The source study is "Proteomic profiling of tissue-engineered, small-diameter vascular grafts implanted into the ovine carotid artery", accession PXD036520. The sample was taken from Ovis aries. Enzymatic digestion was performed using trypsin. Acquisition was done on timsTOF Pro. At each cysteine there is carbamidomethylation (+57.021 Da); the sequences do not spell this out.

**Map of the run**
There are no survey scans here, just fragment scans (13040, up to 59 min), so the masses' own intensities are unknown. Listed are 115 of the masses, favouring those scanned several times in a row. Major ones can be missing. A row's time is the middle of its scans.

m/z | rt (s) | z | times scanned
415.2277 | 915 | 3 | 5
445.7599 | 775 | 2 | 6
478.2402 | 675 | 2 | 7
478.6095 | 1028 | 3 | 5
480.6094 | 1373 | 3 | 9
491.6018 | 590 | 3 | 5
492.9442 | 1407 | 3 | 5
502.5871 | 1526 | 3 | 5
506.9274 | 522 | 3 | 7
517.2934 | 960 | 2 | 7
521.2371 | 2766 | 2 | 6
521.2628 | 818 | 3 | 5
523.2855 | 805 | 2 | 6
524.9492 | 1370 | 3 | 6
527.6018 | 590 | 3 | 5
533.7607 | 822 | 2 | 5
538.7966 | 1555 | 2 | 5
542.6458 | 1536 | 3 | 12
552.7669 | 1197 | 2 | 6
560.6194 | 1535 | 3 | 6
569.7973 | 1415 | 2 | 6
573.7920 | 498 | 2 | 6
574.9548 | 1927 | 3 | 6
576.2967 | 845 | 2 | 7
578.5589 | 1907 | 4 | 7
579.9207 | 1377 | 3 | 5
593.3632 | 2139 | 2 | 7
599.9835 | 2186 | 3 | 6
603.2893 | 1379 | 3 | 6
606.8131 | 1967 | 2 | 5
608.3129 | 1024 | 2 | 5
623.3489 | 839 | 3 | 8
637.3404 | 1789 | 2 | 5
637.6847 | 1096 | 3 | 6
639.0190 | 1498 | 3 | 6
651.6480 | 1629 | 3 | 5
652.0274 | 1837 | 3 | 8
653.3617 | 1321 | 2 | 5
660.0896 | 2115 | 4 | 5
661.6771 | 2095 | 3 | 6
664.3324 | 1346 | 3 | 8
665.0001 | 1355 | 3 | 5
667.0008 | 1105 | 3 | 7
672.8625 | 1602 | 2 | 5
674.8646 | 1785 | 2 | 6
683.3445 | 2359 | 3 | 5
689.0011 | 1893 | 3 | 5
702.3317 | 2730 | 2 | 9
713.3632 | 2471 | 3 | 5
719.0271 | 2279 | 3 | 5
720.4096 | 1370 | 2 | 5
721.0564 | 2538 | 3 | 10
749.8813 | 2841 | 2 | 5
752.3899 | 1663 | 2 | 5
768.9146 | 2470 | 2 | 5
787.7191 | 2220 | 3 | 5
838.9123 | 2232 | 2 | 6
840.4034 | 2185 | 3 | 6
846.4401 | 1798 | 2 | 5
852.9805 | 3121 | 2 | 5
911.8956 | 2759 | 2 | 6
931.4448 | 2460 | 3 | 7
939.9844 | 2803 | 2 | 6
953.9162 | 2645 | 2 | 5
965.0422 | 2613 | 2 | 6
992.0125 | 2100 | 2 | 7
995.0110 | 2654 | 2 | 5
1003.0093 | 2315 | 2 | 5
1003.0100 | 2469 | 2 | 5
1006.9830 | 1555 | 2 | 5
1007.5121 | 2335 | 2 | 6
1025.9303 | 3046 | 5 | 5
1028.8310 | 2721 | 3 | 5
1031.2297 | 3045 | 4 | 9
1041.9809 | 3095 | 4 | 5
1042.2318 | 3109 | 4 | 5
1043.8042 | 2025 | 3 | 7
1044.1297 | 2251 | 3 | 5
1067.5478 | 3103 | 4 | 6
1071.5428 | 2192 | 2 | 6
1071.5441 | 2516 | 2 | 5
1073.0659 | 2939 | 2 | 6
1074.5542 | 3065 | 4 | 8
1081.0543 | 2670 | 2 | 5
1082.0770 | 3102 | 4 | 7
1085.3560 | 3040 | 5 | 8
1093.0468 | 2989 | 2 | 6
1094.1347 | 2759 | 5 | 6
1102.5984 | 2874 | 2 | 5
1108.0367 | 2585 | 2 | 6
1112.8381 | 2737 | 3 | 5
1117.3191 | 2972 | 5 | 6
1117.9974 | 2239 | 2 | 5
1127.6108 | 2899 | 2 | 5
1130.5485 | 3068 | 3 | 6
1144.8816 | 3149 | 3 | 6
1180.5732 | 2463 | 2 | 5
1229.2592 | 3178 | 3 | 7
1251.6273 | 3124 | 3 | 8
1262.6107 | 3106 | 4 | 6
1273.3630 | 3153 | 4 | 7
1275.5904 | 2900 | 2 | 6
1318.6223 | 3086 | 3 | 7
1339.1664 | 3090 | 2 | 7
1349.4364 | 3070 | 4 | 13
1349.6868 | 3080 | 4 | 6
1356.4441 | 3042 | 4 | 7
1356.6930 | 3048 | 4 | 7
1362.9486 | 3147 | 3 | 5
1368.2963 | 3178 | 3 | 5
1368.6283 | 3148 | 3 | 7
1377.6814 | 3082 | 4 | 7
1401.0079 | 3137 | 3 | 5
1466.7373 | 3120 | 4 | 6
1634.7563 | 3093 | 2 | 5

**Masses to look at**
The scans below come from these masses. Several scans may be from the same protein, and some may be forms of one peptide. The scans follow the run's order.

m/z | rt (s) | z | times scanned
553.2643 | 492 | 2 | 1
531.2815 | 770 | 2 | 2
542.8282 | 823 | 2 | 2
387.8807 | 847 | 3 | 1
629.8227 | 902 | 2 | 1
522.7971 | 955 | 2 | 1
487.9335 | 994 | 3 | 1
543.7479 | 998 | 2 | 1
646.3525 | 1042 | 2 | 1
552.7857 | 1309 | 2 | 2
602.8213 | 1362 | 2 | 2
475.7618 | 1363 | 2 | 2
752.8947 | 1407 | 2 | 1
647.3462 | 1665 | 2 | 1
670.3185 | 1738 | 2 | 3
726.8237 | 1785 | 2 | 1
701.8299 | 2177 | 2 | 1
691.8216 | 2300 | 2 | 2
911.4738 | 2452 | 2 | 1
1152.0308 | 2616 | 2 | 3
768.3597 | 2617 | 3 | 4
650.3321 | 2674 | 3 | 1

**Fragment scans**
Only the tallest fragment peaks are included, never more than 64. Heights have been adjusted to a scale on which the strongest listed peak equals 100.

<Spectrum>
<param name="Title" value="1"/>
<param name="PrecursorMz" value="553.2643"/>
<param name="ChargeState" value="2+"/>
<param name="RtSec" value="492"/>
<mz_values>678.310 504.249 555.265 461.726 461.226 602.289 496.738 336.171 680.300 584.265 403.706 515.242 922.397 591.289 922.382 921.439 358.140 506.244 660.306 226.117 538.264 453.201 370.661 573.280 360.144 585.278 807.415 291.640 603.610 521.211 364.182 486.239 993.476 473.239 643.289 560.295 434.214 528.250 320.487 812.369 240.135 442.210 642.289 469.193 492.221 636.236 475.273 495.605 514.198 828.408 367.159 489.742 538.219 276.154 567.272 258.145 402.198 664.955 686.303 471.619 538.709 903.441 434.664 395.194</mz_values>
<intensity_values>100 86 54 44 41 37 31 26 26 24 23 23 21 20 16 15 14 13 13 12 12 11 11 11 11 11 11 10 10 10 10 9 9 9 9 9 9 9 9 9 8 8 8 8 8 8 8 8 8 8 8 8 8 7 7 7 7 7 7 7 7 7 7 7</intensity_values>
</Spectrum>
Fragment matches:
* 258.15 = y2-H2O
* 276.15 = y2
* 358.14 = int PME
* 395.19 = y7-NH3(2+)
* 402.20 = int ADKS
* 403.71 = y7(2+)
* 461.23 = y8(2+)
* 461.73 = y8(2+) M+1
* 486.24 = y4-H2O
* 496.74 = y9(2+)
* 504.25 = y4
* 515.24 = b5
* 573.28 = y5-H2O
* 584.27 = b6-H2O
* 591.29 = y5
* 602.29 = b6
* 660.31 = y6-H2O
* 678.31 = y6
* 812.37 = b8-H2O
* 903.44 = y8-H2O
* 921.44 = y8
Sequences that fit:
* [Acetyl]-AADKSSPMEK, probability 99%

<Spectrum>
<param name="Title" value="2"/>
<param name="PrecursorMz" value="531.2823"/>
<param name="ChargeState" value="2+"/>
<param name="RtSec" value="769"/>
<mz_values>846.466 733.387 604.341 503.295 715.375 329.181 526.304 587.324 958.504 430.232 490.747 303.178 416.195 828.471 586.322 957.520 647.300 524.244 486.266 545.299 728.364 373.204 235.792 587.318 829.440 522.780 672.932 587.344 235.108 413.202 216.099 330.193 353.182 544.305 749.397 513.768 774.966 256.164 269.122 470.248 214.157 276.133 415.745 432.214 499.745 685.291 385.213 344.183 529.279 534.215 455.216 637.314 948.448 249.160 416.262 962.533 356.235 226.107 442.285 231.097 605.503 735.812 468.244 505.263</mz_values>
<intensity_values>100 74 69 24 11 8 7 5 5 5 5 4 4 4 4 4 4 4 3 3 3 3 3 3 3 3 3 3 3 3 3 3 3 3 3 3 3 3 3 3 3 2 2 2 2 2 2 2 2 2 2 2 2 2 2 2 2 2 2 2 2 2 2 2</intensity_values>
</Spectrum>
Fragment matches:
* 216.10 = b2
* 231.10 = int ET
* 303.18 = y2
* 329.18 = b3
* 344.18 = int LET
* 416.26 = y3
* 430.23 = int TSLQ
* 486.27 = y4-NH3
* 503.30 = y4
* 587.32 = y5-NH3
* 604.34 = y5
* 715.38 = y6-H2O
* 733.39 = y6
* 829.44 = y7-NH3
* 846.47 = y7
Sequences that fit:
* SQLETSLQR, probability 99%

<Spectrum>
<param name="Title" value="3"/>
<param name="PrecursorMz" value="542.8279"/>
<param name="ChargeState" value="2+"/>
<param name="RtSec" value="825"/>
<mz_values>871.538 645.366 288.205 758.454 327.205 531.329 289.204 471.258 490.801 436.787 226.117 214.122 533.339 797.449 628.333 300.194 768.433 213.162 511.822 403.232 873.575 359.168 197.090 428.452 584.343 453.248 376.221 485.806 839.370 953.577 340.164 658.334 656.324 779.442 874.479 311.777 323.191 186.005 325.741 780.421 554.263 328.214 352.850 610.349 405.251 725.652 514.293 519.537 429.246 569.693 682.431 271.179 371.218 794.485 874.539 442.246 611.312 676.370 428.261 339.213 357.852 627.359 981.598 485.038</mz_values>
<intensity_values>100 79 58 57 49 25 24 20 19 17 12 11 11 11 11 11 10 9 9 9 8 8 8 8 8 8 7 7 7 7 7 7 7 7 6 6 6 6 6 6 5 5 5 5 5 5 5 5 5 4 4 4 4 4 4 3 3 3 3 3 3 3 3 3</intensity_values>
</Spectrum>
Fragment matches:
* 197.09 = b2-NH3
* 213.16 = int VL
* 214.12 = b2
* 271.18 = y2-NH3
* 288.21 = y2
* 323.19 = y5(2+)
* 327.21 = b3
* 371.22 = y6-NH3(2+)
* 403.23 = y3
* 471.26 = int INKD
* 485.81 = y8(2+)
* 514.29 = y4-NH3
* 531.33 = y4
* 627.36 = y5-H2O
* 628.33 = y5-NH3
* 645.37 = y5
* 682.43 = b6
* 758.45 = y6
* 779.44 = b7-H2O
* 780.42 = b7-NH3
* 797.45 = b7
* 871.54 = y7
* 953.58 = y8-NH3
Sequences that fit:
* NVLINKDIR, probability 99%

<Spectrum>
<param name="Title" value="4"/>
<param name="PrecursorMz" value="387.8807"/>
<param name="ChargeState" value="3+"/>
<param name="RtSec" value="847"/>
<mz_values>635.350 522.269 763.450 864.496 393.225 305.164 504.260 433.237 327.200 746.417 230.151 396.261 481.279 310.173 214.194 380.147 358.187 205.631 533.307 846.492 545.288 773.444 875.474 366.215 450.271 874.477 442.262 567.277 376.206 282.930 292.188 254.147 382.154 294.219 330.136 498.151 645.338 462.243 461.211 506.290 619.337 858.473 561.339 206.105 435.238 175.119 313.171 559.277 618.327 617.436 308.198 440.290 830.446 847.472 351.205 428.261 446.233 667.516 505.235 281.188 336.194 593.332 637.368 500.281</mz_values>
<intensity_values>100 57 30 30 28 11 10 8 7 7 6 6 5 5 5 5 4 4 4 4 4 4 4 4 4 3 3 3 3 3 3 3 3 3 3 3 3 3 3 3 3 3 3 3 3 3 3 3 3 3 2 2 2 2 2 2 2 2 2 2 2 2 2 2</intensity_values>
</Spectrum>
Fragment matches:
* 175.12 = y1
* 230.15 = int TK
* 305.16 = y2-NH3
* 376.21 = b7-H2O(2+)
* 393.23 = y3
* 440.29 = int PTKI
* 481.28 = y8(2+)
* 504.26 = y4-H2O
* 522.27 = y4
* 618.33 = y5-NH3
* 635.35 = y5
* 746.42 = y6-NH3
* 763.45 = y6
* 846.49 = y7-H2O
* 847.47 = y7-NH3
* 864.50 = y7
Sequences that fit:
* AEPTKIEAFR, probability 99%

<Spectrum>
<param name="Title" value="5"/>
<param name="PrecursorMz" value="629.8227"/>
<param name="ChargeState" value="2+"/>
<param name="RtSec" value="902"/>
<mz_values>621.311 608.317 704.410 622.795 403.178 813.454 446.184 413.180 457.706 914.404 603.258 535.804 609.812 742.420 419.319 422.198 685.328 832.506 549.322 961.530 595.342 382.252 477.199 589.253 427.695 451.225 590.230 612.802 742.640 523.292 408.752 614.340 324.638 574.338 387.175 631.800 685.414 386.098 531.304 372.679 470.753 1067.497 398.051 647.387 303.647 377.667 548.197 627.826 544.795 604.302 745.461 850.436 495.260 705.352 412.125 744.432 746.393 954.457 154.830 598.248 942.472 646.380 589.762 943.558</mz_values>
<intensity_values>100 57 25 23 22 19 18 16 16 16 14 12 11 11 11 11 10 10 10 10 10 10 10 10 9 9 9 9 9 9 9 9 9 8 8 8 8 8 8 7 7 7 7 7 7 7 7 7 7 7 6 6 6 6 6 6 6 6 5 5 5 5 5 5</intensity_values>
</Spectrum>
Fragment matches: -
Sequences that fit: unassigned

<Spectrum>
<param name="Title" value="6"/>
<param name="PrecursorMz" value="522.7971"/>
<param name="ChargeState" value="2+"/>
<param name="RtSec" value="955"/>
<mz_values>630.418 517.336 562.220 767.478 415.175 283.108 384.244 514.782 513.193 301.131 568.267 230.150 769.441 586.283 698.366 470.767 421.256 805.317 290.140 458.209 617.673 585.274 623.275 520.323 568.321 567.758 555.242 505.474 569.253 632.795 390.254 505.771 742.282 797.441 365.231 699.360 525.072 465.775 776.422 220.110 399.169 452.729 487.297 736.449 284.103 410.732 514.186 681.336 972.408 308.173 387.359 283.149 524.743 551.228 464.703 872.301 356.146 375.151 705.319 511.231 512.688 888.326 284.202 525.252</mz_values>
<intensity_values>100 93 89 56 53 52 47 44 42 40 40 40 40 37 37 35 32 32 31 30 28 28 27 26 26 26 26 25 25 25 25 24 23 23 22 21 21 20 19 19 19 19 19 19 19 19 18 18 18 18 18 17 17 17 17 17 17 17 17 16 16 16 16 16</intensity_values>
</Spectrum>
Fragment matches:
* 230.15 = y2-H2O
* 308.17 = int HLG
* 384.24 = y7(2+)
* 415.18 = b3
* 421.26 = int HLGI
* 465.78 = y8(2+)
* 511.23 = b4-NH3
* 517.34 = y5
* 585.27 = b5
* 630.42 = y6
* 681.34 = b6-NH3
* 698.37 = b6
* 767.48 = y7
* 769.44 = a7
* 797.44 = b7
Sequences that fit:
* NYHLGIVTK, probability 99%

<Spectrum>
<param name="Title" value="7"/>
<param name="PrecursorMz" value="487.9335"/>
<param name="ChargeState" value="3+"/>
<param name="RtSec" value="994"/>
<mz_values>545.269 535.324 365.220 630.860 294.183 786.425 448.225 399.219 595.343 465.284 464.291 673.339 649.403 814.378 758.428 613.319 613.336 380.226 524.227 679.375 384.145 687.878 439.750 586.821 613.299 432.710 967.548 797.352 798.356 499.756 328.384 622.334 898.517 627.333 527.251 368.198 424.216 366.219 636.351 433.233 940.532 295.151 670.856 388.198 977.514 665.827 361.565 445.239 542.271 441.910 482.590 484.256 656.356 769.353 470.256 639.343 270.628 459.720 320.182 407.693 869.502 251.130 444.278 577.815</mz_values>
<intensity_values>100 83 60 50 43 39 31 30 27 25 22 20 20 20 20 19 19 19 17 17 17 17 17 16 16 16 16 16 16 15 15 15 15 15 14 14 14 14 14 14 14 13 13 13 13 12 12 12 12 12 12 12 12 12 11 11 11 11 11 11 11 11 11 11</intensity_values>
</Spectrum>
Fragment matches:
* 270.63 = b5-NH3(2+)
* 294.18 = y2
* 365.22 = y3
* 380.23 = y7-H2O(2+)
* 384.15 = b4-NH3
* 407.69 = b7(2+)
* 464.29 = y4
* 499.76 = b9(2+)
* 535.32 = y5
* 542.27 = int QRQE
* 586.82 = y10-NH3(2+)
* 595.34 = y10(2+)
* 622.33 = y11-NH3(2+)
* 630.86 = y11(2+)
* 679.38 = y12-NH3(2+)
* 687.88 = y12(2+)
* 797.35 = b7-NH3
* 798.36 = b7-NH3 M+1
* 814.38 = b7
Sequences that fit:
* SNAQRQEIAVAFK, probability 99%

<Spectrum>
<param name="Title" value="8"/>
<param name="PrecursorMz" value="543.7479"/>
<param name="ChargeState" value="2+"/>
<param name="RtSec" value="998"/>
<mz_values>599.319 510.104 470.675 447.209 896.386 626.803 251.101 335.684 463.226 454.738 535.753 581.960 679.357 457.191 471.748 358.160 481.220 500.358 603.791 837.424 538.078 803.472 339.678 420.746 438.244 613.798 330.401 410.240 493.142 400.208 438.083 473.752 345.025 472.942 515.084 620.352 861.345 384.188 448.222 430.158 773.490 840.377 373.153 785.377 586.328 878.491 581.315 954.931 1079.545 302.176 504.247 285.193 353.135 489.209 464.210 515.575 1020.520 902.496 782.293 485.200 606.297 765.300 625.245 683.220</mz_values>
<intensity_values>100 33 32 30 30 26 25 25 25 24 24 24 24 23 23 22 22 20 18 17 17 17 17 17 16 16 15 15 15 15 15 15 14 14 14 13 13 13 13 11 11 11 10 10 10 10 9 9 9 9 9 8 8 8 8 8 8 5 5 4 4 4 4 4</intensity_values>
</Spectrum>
Fragment matches:
* 373.15 = b3
* 384.19 = y3-NH3
* 448.22 = y8-H2O(2+)
* 581.32 = y5-H2O
* 599.32 = y5
* 785.38 = y7
Sequences that fit:
* [Acetyl]-MQADPTPER, probability 90%

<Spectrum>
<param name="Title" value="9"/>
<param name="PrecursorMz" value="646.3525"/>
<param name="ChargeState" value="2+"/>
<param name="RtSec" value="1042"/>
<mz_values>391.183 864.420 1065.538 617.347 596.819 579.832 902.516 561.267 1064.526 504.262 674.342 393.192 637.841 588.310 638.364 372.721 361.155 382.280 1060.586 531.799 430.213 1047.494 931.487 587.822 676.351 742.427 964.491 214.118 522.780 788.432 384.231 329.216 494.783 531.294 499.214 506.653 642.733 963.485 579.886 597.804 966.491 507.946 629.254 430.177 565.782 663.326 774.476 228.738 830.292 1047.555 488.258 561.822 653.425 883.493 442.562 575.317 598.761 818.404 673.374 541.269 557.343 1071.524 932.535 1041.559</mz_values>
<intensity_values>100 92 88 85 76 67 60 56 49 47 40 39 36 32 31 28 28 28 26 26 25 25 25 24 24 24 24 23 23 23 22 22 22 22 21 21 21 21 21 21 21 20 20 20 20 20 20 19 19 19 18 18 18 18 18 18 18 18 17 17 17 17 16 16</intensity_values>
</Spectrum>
Fragment matches:
* 329.22 = b3
* 361.16 = int SCL
* 391.18 = y3
* 504.26 = y4
* 579.83 = b10(2+)
* 587.82 = y10-H2O(2+)
* 588.31 = y10-NH3(2+)
* 596.82 = y10(2+)
* 617.35 = y5
* 637.84 = p-NH3(2+)
* 788.43 = b7
* 864.42 = y7
* 883.49 = b8-H2O
* 963.49 = y8
* 964.49 = y8 M+1
* 1047.49 = y9-NH3
* 1064.53 = y9
Sequences that fit:
* VKTVSCLLKED, probability 99%

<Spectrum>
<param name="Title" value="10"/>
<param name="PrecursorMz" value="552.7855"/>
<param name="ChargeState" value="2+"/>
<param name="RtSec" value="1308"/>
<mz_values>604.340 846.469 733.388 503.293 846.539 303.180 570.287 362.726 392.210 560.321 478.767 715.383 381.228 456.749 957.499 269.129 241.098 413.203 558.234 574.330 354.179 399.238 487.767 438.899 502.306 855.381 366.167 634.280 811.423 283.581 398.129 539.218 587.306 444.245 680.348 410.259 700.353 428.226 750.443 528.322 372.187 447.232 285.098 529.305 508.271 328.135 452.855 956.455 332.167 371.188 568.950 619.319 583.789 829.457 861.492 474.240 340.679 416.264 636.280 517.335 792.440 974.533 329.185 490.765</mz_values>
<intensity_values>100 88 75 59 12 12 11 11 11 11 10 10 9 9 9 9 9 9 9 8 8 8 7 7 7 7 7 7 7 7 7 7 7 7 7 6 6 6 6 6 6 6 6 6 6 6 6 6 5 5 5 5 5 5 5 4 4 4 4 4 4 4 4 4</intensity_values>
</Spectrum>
Relative to scan 2, this peptide measures about 43.01 Da heavier. The peaks in common include that scan's y2, y3, y4, y5, y6 and y7. Moved by the same mass: scan 2's b3 to 372.19.
Fragment matches:
* 303.18 = y2
* 329.19 = int SLQ
* 354.18 = b3-H2O
* 372.19 = b3
* 399.24 = y3-NH3
* 416.26 = y3
* 478.77 = y8-H2O(2+)
* 487.77 = y8(2+)
* 503.29 = y4
* 587.31 = y5-NH3
* 604.34 = y5
* 715.38 = y6-H2O
* 733.39 = y6
* 829.46 = y7-NH3
* 846.47 = y7
* 957.50 = y8-NH3
* 974.53 = y8
Sequences that fit:
* [Carbamyl]-SQLETSLQR, probability 85%

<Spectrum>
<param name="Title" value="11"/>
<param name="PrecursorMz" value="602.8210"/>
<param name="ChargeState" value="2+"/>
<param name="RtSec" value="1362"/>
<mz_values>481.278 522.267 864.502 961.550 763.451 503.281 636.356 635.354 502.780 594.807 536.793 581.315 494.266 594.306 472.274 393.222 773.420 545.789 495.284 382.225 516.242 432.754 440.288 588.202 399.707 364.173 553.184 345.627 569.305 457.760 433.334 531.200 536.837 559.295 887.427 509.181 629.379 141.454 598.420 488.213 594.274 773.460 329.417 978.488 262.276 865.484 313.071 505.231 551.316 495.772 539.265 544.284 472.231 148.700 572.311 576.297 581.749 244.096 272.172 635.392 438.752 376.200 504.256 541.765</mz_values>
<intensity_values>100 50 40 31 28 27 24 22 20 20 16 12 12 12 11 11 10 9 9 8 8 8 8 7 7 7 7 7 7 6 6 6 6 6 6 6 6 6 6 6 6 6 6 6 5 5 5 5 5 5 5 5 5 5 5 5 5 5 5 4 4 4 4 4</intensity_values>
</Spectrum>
Compared with scan 4, this peptide measures about 43.01 Da heavier. Shared peaks include scan 4's y3, y4, y5, y6, y7 and y8(2+).
Fragment matches:
* 244.10 = b2
* 376.20 = y3-NH3
* 382.23 = y6(2+)
* 393.22 = y3
* 432.75 = y7(2+)
* 440.29 = int PTKI
* 472.27 = y8-H2O(2+)
* 481.28 = y8(2+)
* 504.26 = y4-H2O
* 505.23 = y4-NH3
* 522.27 = y4
* 536.79 = y9-H2O(2+)
* 545.79 = y9(2+)
* 594.31 = p-NH3(2+)
* 635.35 = y5
* 763.45 = y6
* 864.50 = y7
* 961.55 = y8
Sequences that fit:
* [Carbamyl]-AEPTKIEAFR, probability 90%

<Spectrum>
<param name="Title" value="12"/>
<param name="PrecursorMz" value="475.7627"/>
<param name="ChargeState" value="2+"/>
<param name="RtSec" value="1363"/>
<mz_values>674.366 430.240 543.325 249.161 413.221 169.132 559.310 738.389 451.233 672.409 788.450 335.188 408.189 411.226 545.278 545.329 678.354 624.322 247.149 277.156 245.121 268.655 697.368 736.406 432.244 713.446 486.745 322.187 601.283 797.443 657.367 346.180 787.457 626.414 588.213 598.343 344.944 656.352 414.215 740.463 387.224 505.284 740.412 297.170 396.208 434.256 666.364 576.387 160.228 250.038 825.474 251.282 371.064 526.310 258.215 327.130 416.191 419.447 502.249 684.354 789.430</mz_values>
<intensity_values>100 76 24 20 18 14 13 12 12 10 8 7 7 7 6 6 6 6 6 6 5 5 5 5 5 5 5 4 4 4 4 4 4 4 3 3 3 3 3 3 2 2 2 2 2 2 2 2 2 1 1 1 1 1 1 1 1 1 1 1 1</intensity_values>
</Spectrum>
Fragment matches:
* 245.12 = y2-NH3
* 249.16 = a2
* 277.16 = b2
* 408.19 = b3
* 413.22 = y4-NH3
* 430.24 = y4
* 543.33 = y5
* 656.35 = y6-H2O
* 674.37 = y6
* 787.46 = y7
Sequences that fit:
* YIMIPASR, probability 98%

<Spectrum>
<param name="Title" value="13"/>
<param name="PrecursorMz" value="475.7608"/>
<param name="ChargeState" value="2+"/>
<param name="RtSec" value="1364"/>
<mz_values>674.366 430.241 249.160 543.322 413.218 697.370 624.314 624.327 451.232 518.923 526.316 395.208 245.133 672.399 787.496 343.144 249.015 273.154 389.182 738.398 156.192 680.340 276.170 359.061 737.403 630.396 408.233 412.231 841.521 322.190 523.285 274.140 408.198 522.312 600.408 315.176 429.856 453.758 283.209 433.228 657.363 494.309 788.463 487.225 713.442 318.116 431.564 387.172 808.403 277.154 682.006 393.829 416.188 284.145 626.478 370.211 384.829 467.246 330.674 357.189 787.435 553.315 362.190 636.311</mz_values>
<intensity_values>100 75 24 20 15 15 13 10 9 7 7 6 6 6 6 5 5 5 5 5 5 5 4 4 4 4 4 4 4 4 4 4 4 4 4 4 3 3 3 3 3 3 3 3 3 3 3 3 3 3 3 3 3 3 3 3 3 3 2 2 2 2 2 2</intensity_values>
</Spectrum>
The same precursor as scan 12 and at about the same time. Recurring here: scan 12's b2, b3, y4, y5 and y6.
Fragment matches:
* 245.13 = int IM
* 249.16 = a2
* 277.15 = b2
* 315.18 = y3-H2O
* 408.20 = b3
* 412.23 = y4-H2O
* 413.22 = y4-NH3
* 430.24 = y4
* 467.25 = p-NH3(2+)
* 543.32 = y5
* 674.37 = y6
* 787.44 = y7
Sequences that fit:
* YIMIPASR, probability 95%

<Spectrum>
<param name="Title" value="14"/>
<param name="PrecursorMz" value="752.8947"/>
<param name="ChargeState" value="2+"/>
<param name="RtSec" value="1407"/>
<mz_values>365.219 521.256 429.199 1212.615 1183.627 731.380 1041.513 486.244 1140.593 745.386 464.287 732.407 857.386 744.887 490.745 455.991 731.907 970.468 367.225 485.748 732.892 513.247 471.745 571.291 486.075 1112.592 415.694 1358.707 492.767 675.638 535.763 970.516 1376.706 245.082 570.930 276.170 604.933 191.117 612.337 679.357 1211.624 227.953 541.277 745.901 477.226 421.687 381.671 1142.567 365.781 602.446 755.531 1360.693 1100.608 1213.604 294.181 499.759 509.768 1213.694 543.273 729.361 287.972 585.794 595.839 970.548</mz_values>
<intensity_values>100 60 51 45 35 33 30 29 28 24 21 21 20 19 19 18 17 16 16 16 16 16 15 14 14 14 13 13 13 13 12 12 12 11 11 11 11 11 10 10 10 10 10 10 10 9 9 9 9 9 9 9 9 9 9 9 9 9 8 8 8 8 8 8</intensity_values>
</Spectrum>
Relative to scan 7, this peptide measures about 43.00 Da heavier. The peaks in common include scan 7's y2, y3 and y4. Moved by the same mass, divided by the ion's charge: scan 7's b7 to 857.39, b7(2+) to 429.20, b9(2+) to 521.26.
Fragment matches:
* 276.17 = y2-H2O
* 294.18 = y2
* 365.22 = y3
* 429.20 = b7(2+)
* 464.29 = y4
* 477.23 = b8-NH3(2+)
* 485.75 = b8(2+)
* 521.26 = b9(2+)
* 679.36 = y12-NH3(2+)
* 857.39 = b7
* 970.47 = b8
* 1041.51 = b9
* 1112.59 = a10
* 1140.59 = b10
* 1183.63 = a11
* 1211.62 = b11
* 1358.71 = b12
Sequences that fit:
* [Carbamyl]-SNAQRQEIAVAFK, probability 55%

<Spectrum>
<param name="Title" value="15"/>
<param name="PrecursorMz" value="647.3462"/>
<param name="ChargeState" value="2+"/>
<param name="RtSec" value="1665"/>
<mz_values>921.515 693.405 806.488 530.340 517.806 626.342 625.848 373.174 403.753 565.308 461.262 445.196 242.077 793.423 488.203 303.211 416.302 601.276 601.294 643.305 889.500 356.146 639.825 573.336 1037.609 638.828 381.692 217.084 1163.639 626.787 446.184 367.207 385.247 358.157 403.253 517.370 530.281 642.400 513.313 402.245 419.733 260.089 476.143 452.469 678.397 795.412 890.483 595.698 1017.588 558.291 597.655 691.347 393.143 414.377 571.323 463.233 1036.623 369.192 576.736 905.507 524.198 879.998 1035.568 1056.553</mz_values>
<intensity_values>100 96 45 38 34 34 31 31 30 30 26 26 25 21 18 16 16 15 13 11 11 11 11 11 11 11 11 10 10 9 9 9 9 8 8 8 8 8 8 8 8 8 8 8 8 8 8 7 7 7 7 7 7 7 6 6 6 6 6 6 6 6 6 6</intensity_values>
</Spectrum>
Fragment matches:
* 242.08 = b2-H2O
* 260.09 = b2
* 303.21 = y2
* 373.17 = b3
* 403.75 = y6(2+)
* 416.30 = y3
* 461.26 = y7(2+)
* 488.20 = b4
* 513.31 = y4-NH3
* 517.81 = y8(2+)
* 530.34 = y4
* 601.28 = b5
* 638.83 = p-NH3(2+)
* 693.41 = y5
* 806.49 = y6
* 921.52 = y7
* 1017.59 = y8-NH3
* 1163.64 = y9
Sequences that fit:
* [Carbamyl]-SEIDLYNIRK, probability 90%

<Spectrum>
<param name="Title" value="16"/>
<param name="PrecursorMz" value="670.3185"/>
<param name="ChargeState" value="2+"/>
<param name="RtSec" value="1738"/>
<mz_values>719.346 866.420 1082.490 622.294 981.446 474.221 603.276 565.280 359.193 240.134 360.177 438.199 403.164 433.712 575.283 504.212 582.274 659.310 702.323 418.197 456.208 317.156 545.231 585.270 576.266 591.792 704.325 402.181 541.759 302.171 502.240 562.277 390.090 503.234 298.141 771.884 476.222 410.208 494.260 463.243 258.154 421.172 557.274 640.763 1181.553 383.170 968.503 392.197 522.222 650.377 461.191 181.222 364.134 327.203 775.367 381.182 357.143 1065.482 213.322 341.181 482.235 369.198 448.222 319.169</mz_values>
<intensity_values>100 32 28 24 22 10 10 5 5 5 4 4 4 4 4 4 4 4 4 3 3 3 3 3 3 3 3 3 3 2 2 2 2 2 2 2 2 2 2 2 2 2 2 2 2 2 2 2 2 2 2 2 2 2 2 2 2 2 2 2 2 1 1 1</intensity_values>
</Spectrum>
Fragment matches:
* 240.13 = b3-H2O
* 302.17 = int TVT
* 341.18 = b4-H2O
* 359.19 = b4
* 360.18 = y6(2+)
* 433.71 = y7(2+)
* 456.21 = b5-H2O
* 474.22 = b5
* 565.28 = y4
* 582.27 = y10-H2O(2+)
* 603.28 = b6-H2O
* 622.29 = y5
* 702.32 = y6-NH3
* 719.35 = y6
* 775.37 = b8
* 866.42 = y7
* 981.45 = y8
* 1082.49 = y9
* 1181.55 = y10
Sequences that fit:
* GTVTDFPGFNER, probability 99%

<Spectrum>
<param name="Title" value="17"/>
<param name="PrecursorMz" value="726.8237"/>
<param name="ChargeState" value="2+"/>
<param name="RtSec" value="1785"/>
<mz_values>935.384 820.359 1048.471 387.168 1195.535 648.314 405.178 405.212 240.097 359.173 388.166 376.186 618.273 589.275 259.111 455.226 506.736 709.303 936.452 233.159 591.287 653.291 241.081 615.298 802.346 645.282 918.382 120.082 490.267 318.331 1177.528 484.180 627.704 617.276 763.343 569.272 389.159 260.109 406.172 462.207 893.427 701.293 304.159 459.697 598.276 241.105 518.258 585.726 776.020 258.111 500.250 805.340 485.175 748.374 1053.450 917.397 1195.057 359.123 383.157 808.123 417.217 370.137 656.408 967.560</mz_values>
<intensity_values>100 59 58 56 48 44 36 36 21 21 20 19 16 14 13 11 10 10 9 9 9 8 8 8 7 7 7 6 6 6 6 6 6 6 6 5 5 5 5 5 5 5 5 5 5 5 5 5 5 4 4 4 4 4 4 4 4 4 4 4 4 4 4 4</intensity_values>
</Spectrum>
Fragment matches:
* 120.08 = immonium F
* 240.10 = b2-H2O
* 241.08 = b2-NH3
* 258.11 = b2
* 304.16 = y2
* 376.19 = int FLD
* 387.17 = b3-H2O
* 405.18 = b3
* 405.21 = y3
* 490.27 = a4
* 500.25 = b4-H2O
* 518.26 = b4
* 589.28 = y10-H2O(2+)
* 591.29 = y4
* 598.28 = y10(2+)
* 648.31 = y5
* 653.29 = y11-H2O(2+)
* 763.34 = y6
* 802.35 = y7-H2O
* 805.34 = b7
* 820.36 = y7
* 935.38 = y8
* 1048.47 = y9
* 1177.53 = y10-H2O
* 1195.54 = y10
Sequences that fit:
* EQFLDGDGWTER, probability 99%

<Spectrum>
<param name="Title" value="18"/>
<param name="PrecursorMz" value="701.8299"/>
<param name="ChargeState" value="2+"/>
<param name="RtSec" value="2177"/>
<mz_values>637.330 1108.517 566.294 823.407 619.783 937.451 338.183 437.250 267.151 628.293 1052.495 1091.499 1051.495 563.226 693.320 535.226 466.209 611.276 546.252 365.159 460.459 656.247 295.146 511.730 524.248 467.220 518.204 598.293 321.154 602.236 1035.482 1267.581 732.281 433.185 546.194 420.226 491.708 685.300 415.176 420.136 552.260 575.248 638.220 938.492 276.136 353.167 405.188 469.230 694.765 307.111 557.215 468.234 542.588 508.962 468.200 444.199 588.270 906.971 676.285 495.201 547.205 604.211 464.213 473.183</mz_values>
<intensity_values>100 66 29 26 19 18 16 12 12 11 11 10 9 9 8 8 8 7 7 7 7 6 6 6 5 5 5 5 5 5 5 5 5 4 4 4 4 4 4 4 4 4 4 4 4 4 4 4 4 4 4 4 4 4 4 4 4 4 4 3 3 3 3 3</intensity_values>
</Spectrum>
Fragment matches:
* 267.15 = a2
* 295.15 = b2
* 321.15 = y2-NH3
* 338.18 = y2
* 420.23 = y3-NH3
* 433.19 = int FGNN
* 437.25 = y3
* 466.21 = b4
* 469.23 = y7(2+)
* 546.25 = y9-NH3(2+)
* 563.23 = b5-NH3
* 566.29 = y4
* 619.78 = y10-NH3(2+)
* 628.29 = y10(2+)
* 637.33 = y5
* 693.32 = p-NH3(2+)
* 823.41 = y6
* 937.45 = y7
* 1051.50 = y8
* 1052.50 = y8 M+1
* 1091.50 = y9-NH3
* 1108.52 = y9
Sequences that fit:
* FFGNNWAEVYR, probability 99%

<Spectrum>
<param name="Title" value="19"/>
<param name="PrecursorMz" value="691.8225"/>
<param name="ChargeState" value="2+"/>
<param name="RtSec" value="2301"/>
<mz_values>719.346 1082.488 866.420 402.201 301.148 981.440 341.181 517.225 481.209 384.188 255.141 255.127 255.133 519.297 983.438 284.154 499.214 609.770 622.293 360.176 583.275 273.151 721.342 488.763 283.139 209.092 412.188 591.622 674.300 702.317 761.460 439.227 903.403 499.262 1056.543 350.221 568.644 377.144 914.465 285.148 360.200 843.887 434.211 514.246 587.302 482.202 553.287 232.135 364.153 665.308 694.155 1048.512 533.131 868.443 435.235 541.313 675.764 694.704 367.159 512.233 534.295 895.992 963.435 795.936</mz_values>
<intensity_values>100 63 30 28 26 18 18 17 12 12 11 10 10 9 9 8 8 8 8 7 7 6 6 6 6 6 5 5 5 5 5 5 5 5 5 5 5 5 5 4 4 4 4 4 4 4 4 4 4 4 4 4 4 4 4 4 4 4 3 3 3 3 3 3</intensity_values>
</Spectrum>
Fragment matches:
* 283.14 = b3-H2O
* 301.15 = b3
* 360.18 = y6(2+)
* 384.19 = b4-H2O
* 402.20 = b4
* 499.21 = b5-H2O
* 517.23 = b5
* 622.29 = y5
* 702.32 = y6-NH3
* 719.35 = y6
* 866.42 = y7
* 963.44 = y8-H2O
* 981.44 = y8
* 1082.49 = y9
Sequences that fit:
* [Carbamyl]-GTVTDFPGFNER, probability 40%

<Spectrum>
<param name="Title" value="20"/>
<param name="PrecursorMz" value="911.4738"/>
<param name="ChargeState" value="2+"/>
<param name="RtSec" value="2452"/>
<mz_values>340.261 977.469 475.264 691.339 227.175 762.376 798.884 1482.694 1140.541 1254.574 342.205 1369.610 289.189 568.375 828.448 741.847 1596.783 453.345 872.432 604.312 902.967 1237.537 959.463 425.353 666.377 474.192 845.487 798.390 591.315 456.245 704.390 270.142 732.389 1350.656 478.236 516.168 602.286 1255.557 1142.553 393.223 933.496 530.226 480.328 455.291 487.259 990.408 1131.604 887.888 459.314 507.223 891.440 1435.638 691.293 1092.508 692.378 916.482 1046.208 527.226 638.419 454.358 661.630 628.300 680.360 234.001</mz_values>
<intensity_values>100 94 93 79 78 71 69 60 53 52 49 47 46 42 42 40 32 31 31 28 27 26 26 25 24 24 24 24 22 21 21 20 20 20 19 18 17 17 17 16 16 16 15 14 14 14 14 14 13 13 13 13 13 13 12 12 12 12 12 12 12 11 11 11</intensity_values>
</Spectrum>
Fragment matches:
* 227.18 = b2
* 289.19 = y3
* 340.26 = b3
* 342.21 = int ILD
* 425.35 = a4
* 453.35 = b4
* 456.25 = int ILDN
* 475.26 = y4
* 568.38 = b5
* 604.31 = y5
* 691.34 = y6
* 741.85 = y13(2+)
* 762.38 = y7
* 798.39 = y14(2+)
* 828.45 = b7-NH3
* 845.49 = b7
* 872.43 = y8-H2O
* 902.97 = p-NH3(2+)
* 959.46 = y9-H2O
* 977.47 = y9
* 1131.60 = b10
* 1140.54 = y10
* 1237.54 = y11-NH3
* 1254.57 = y11
* 1369.61 = y12
* 1482.69 = y13
Sequences that fit:
* LIILDNYSQASEWAAK, probability 99%

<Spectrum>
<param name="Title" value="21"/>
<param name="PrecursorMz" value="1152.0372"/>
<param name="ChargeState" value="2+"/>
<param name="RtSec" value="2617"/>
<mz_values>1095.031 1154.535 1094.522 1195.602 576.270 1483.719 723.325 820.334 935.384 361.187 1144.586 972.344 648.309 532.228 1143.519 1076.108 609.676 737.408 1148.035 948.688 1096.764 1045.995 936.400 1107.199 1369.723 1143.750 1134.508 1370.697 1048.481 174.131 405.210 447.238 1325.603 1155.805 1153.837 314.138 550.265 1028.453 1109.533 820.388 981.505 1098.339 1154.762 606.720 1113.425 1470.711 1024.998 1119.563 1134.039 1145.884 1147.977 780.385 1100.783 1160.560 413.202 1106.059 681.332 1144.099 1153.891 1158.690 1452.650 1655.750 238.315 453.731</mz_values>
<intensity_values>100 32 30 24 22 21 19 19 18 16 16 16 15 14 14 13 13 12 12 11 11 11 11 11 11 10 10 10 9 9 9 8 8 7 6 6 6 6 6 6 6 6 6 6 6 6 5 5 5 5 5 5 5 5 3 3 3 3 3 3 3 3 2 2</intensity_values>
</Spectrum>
Compared with scan 17, this peptide measures about 850.43 Da heavier. The peaks in common include scan 17's y3, y5, y8 and y9. Shifted by that mass: scan 17's b7 to 1655.75 (b14 here).
Fragment matches:
* 314.14 = b3
* 405.21 = y3
* 413.20 = b4
* 576.27 = b5
* 648.31 = y5
* 723.33 = b6
* 935.38 = y8
* 1046.00 = y17(2+)
* 1048.48 = y9
* 1094.52 = y18(2+)
* 1143.52 = p-NH3(2+)
* 1452.65 = y12
* 1483.72 = b12
* 1655.75 = b14
Sequences that fit:
* DPTVYFKEQFLDGDGWTER, probability 99%

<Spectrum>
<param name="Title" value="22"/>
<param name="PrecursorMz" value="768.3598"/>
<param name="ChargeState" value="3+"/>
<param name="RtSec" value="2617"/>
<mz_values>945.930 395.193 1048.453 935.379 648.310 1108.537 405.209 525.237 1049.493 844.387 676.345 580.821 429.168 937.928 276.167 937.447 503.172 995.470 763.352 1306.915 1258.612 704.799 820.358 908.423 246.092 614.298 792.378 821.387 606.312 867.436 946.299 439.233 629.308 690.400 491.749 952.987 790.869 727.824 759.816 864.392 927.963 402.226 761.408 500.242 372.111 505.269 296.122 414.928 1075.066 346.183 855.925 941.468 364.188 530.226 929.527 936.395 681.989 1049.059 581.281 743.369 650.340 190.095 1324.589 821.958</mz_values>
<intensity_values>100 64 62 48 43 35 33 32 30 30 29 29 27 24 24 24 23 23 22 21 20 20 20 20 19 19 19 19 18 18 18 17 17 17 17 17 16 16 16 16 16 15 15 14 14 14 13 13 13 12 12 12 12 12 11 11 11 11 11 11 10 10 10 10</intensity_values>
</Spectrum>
Same neutral mass as scan 21, at another charge and at about the same time. Shared peaks include that scan's y3, y5 and y8.
Fragment matches:
* 296.12 = b3-H2O
* 364.19 = int TVY
* 395.19 = b4-H2O
* 405.21 = y3
* 439.23 = int YFK
* 648.31 = y5
* 676.35 = b11-NH3(2+)
* 763.35 = y6
* 790.87 = y13(2+)
* 820.36 = y7
* 864.39 = y14(2+)
* 935.38 = y8
* 945.93 = y15(2+)
* 995.47 = y16(2+)
* 1048.45 = y9
* 1108.54 = b9
Sequences that fit:
* DPTVYFKEQFLDGDGWTER, probability 99%

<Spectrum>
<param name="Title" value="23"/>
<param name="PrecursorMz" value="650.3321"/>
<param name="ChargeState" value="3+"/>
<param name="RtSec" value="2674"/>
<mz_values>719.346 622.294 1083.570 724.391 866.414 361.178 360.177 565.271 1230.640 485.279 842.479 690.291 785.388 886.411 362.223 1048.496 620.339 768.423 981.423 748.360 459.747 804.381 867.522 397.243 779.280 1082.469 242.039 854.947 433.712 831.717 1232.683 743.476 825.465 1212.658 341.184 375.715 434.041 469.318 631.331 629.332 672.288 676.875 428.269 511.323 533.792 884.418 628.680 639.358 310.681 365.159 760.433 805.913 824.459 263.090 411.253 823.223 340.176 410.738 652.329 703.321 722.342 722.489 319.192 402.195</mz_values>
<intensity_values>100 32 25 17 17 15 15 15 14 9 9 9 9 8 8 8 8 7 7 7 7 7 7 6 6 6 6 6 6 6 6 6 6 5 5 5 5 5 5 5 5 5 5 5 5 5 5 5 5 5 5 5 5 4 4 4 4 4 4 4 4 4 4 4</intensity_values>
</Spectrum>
Compared with scan 16, the neutral mass is about 609.35 Da heavier. Shared peaks include that scan's y4, y5, y6, y6(2+), y7, y7(2+), y8 and y9. Shifted by that mass: that scan's b5 to 1083.57 (b10 here).
Fragment matches:
* 341.18 = b3
* 360.18 = y6(2+)
* 375.72 = b7-H2O(2+)
* 433.71 = y7(2+)
* 565.27 = y4
* 622.29 = y5
* 719.35 = y6
* 748.36 = y13(2+)
* 768.42 = b7
* 866.41 = y7
* 867.52 = b8
* 981.42 = y8
* 1082.47 = y9
* 1083.57 = b10
* 1212.66 = b11-H2O
* 1230.64 = b11
Sequences that fit:
* [Acetyl]-AQVLRGTVTDFPGFNER, probability 99%

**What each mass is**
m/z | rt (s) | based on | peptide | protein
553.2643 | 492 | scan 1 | [Acetyl]-AADKSSPMEK | Indoleamine 2,3-dioxygenase 1 (A0A342B8N6)
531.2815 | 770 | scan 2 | SQLETSLQR | NADP-dependent oxidoreductase domain-containing protein (A0A836D9G0)
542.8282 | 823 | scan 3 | NVLINKDIR | Calreticulin (A0A6P7E595)
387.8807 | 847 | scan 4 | AEPTKIEAFR | PGK1
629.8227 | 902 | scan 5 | unknown | -
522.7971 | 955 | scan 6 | NYHLGIVTK | Indoleamine 2,3-dioxygenase 1 (A0A342B8N6)
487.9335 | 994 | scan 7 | SNAQRQEIAVAFK | Annexin (A0A6P3TEE5)
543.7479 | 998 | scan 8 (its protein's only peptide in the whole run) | [Acetyl]-MQADPTPER | TTLL12 (rests on one peptide)
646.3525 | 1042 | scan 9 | VKTVSCLLKED | Indoleamine 2,3-dioxygenase 1 (A0A342B8N6)
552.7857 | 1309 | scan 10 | [Carbamyl]-SQLETSLQR | NADP-dependent oxidoreductase domain-containing protein (A0A836D9G0)
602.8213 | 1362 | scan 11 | [Carbamyl]-AEPTKIEAFR | PGK1
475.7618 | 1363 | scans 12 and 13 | YIMIPASR | Indoleamine 2,3-dioxygenase 1 (A0A342B8N6)
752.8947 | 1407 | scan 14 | [Carbamyl]-SNAQRQEIAVAFK (uncertain) | Annexin (A0A6P3TEE5), if the peptide is right
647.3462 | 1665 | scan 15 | [Carbamyl]-SEIDLYNIRK | Annexin (A0A6P3TEE5)
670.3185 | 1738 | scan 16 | GTVTDFPGFNER | Annexin (A0A6P3TEE5)
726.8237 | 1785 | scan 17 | EQFLDGDGWTER | Calreticulin (A0A6P7E595)
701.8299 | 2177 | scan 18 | FFGNNWAEVYR | NADP-dependent oxidoreductase domain-containing protein (A0A836D9G0)
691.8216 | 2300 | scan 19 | [Carbamyl]-GTVTDFPGFNER (only a guess) | Annexin (A0A6P3TEE5), if the peptide is right
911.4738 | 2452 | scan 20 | LIILDNYSQASEWAAK | Glucosamine-6-phosphate isomerase (A0A836AD51)
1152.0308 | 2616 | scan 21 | DPTVYFKEQFLDGDGWTER | Calreticulin (A0A6P7E595)
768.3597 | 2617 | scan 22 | DPTVYFKEQFLDGDGWTER | Calreticulin (A0A6P7E595)
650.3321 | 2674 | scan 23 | [Acetyl]-AQVLRGTVTDFPGFNER | Annexin (A0A6P3TEE5)

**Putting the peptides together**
- Scans 1, 6, 9, 12 and 13: 4 peptides of Indoleamine 2,3-dioxygenase 1 (A0A342B8N6). These scans cover residues 2-11, 351-367 and 400-410 of its 410 residues.
- Scans 2, 10 and 18: 2 peptides of NADP-dependent oxidoreductase domain-containing protein (JEQ12_010173, A0A836D9G0). These scans cover residues 98-106 and 228-238 of its 336 residues.
- Scans 3, 17, 21 and 22: 3 peptides of Calreticulin (JEQ12_016251, A0A6P7E595). These scans cover residues 18-36 and 154-162 of its 417 residues.
- Scans 7, 15, 16 and 23: 4 peptides of Annexin (JEQ12_017167, A0A6P3TEE5). These scans cover residues 2-18, 46-58 and 277-286 of its 321 residues. Scans 14 and 19 may belong here too.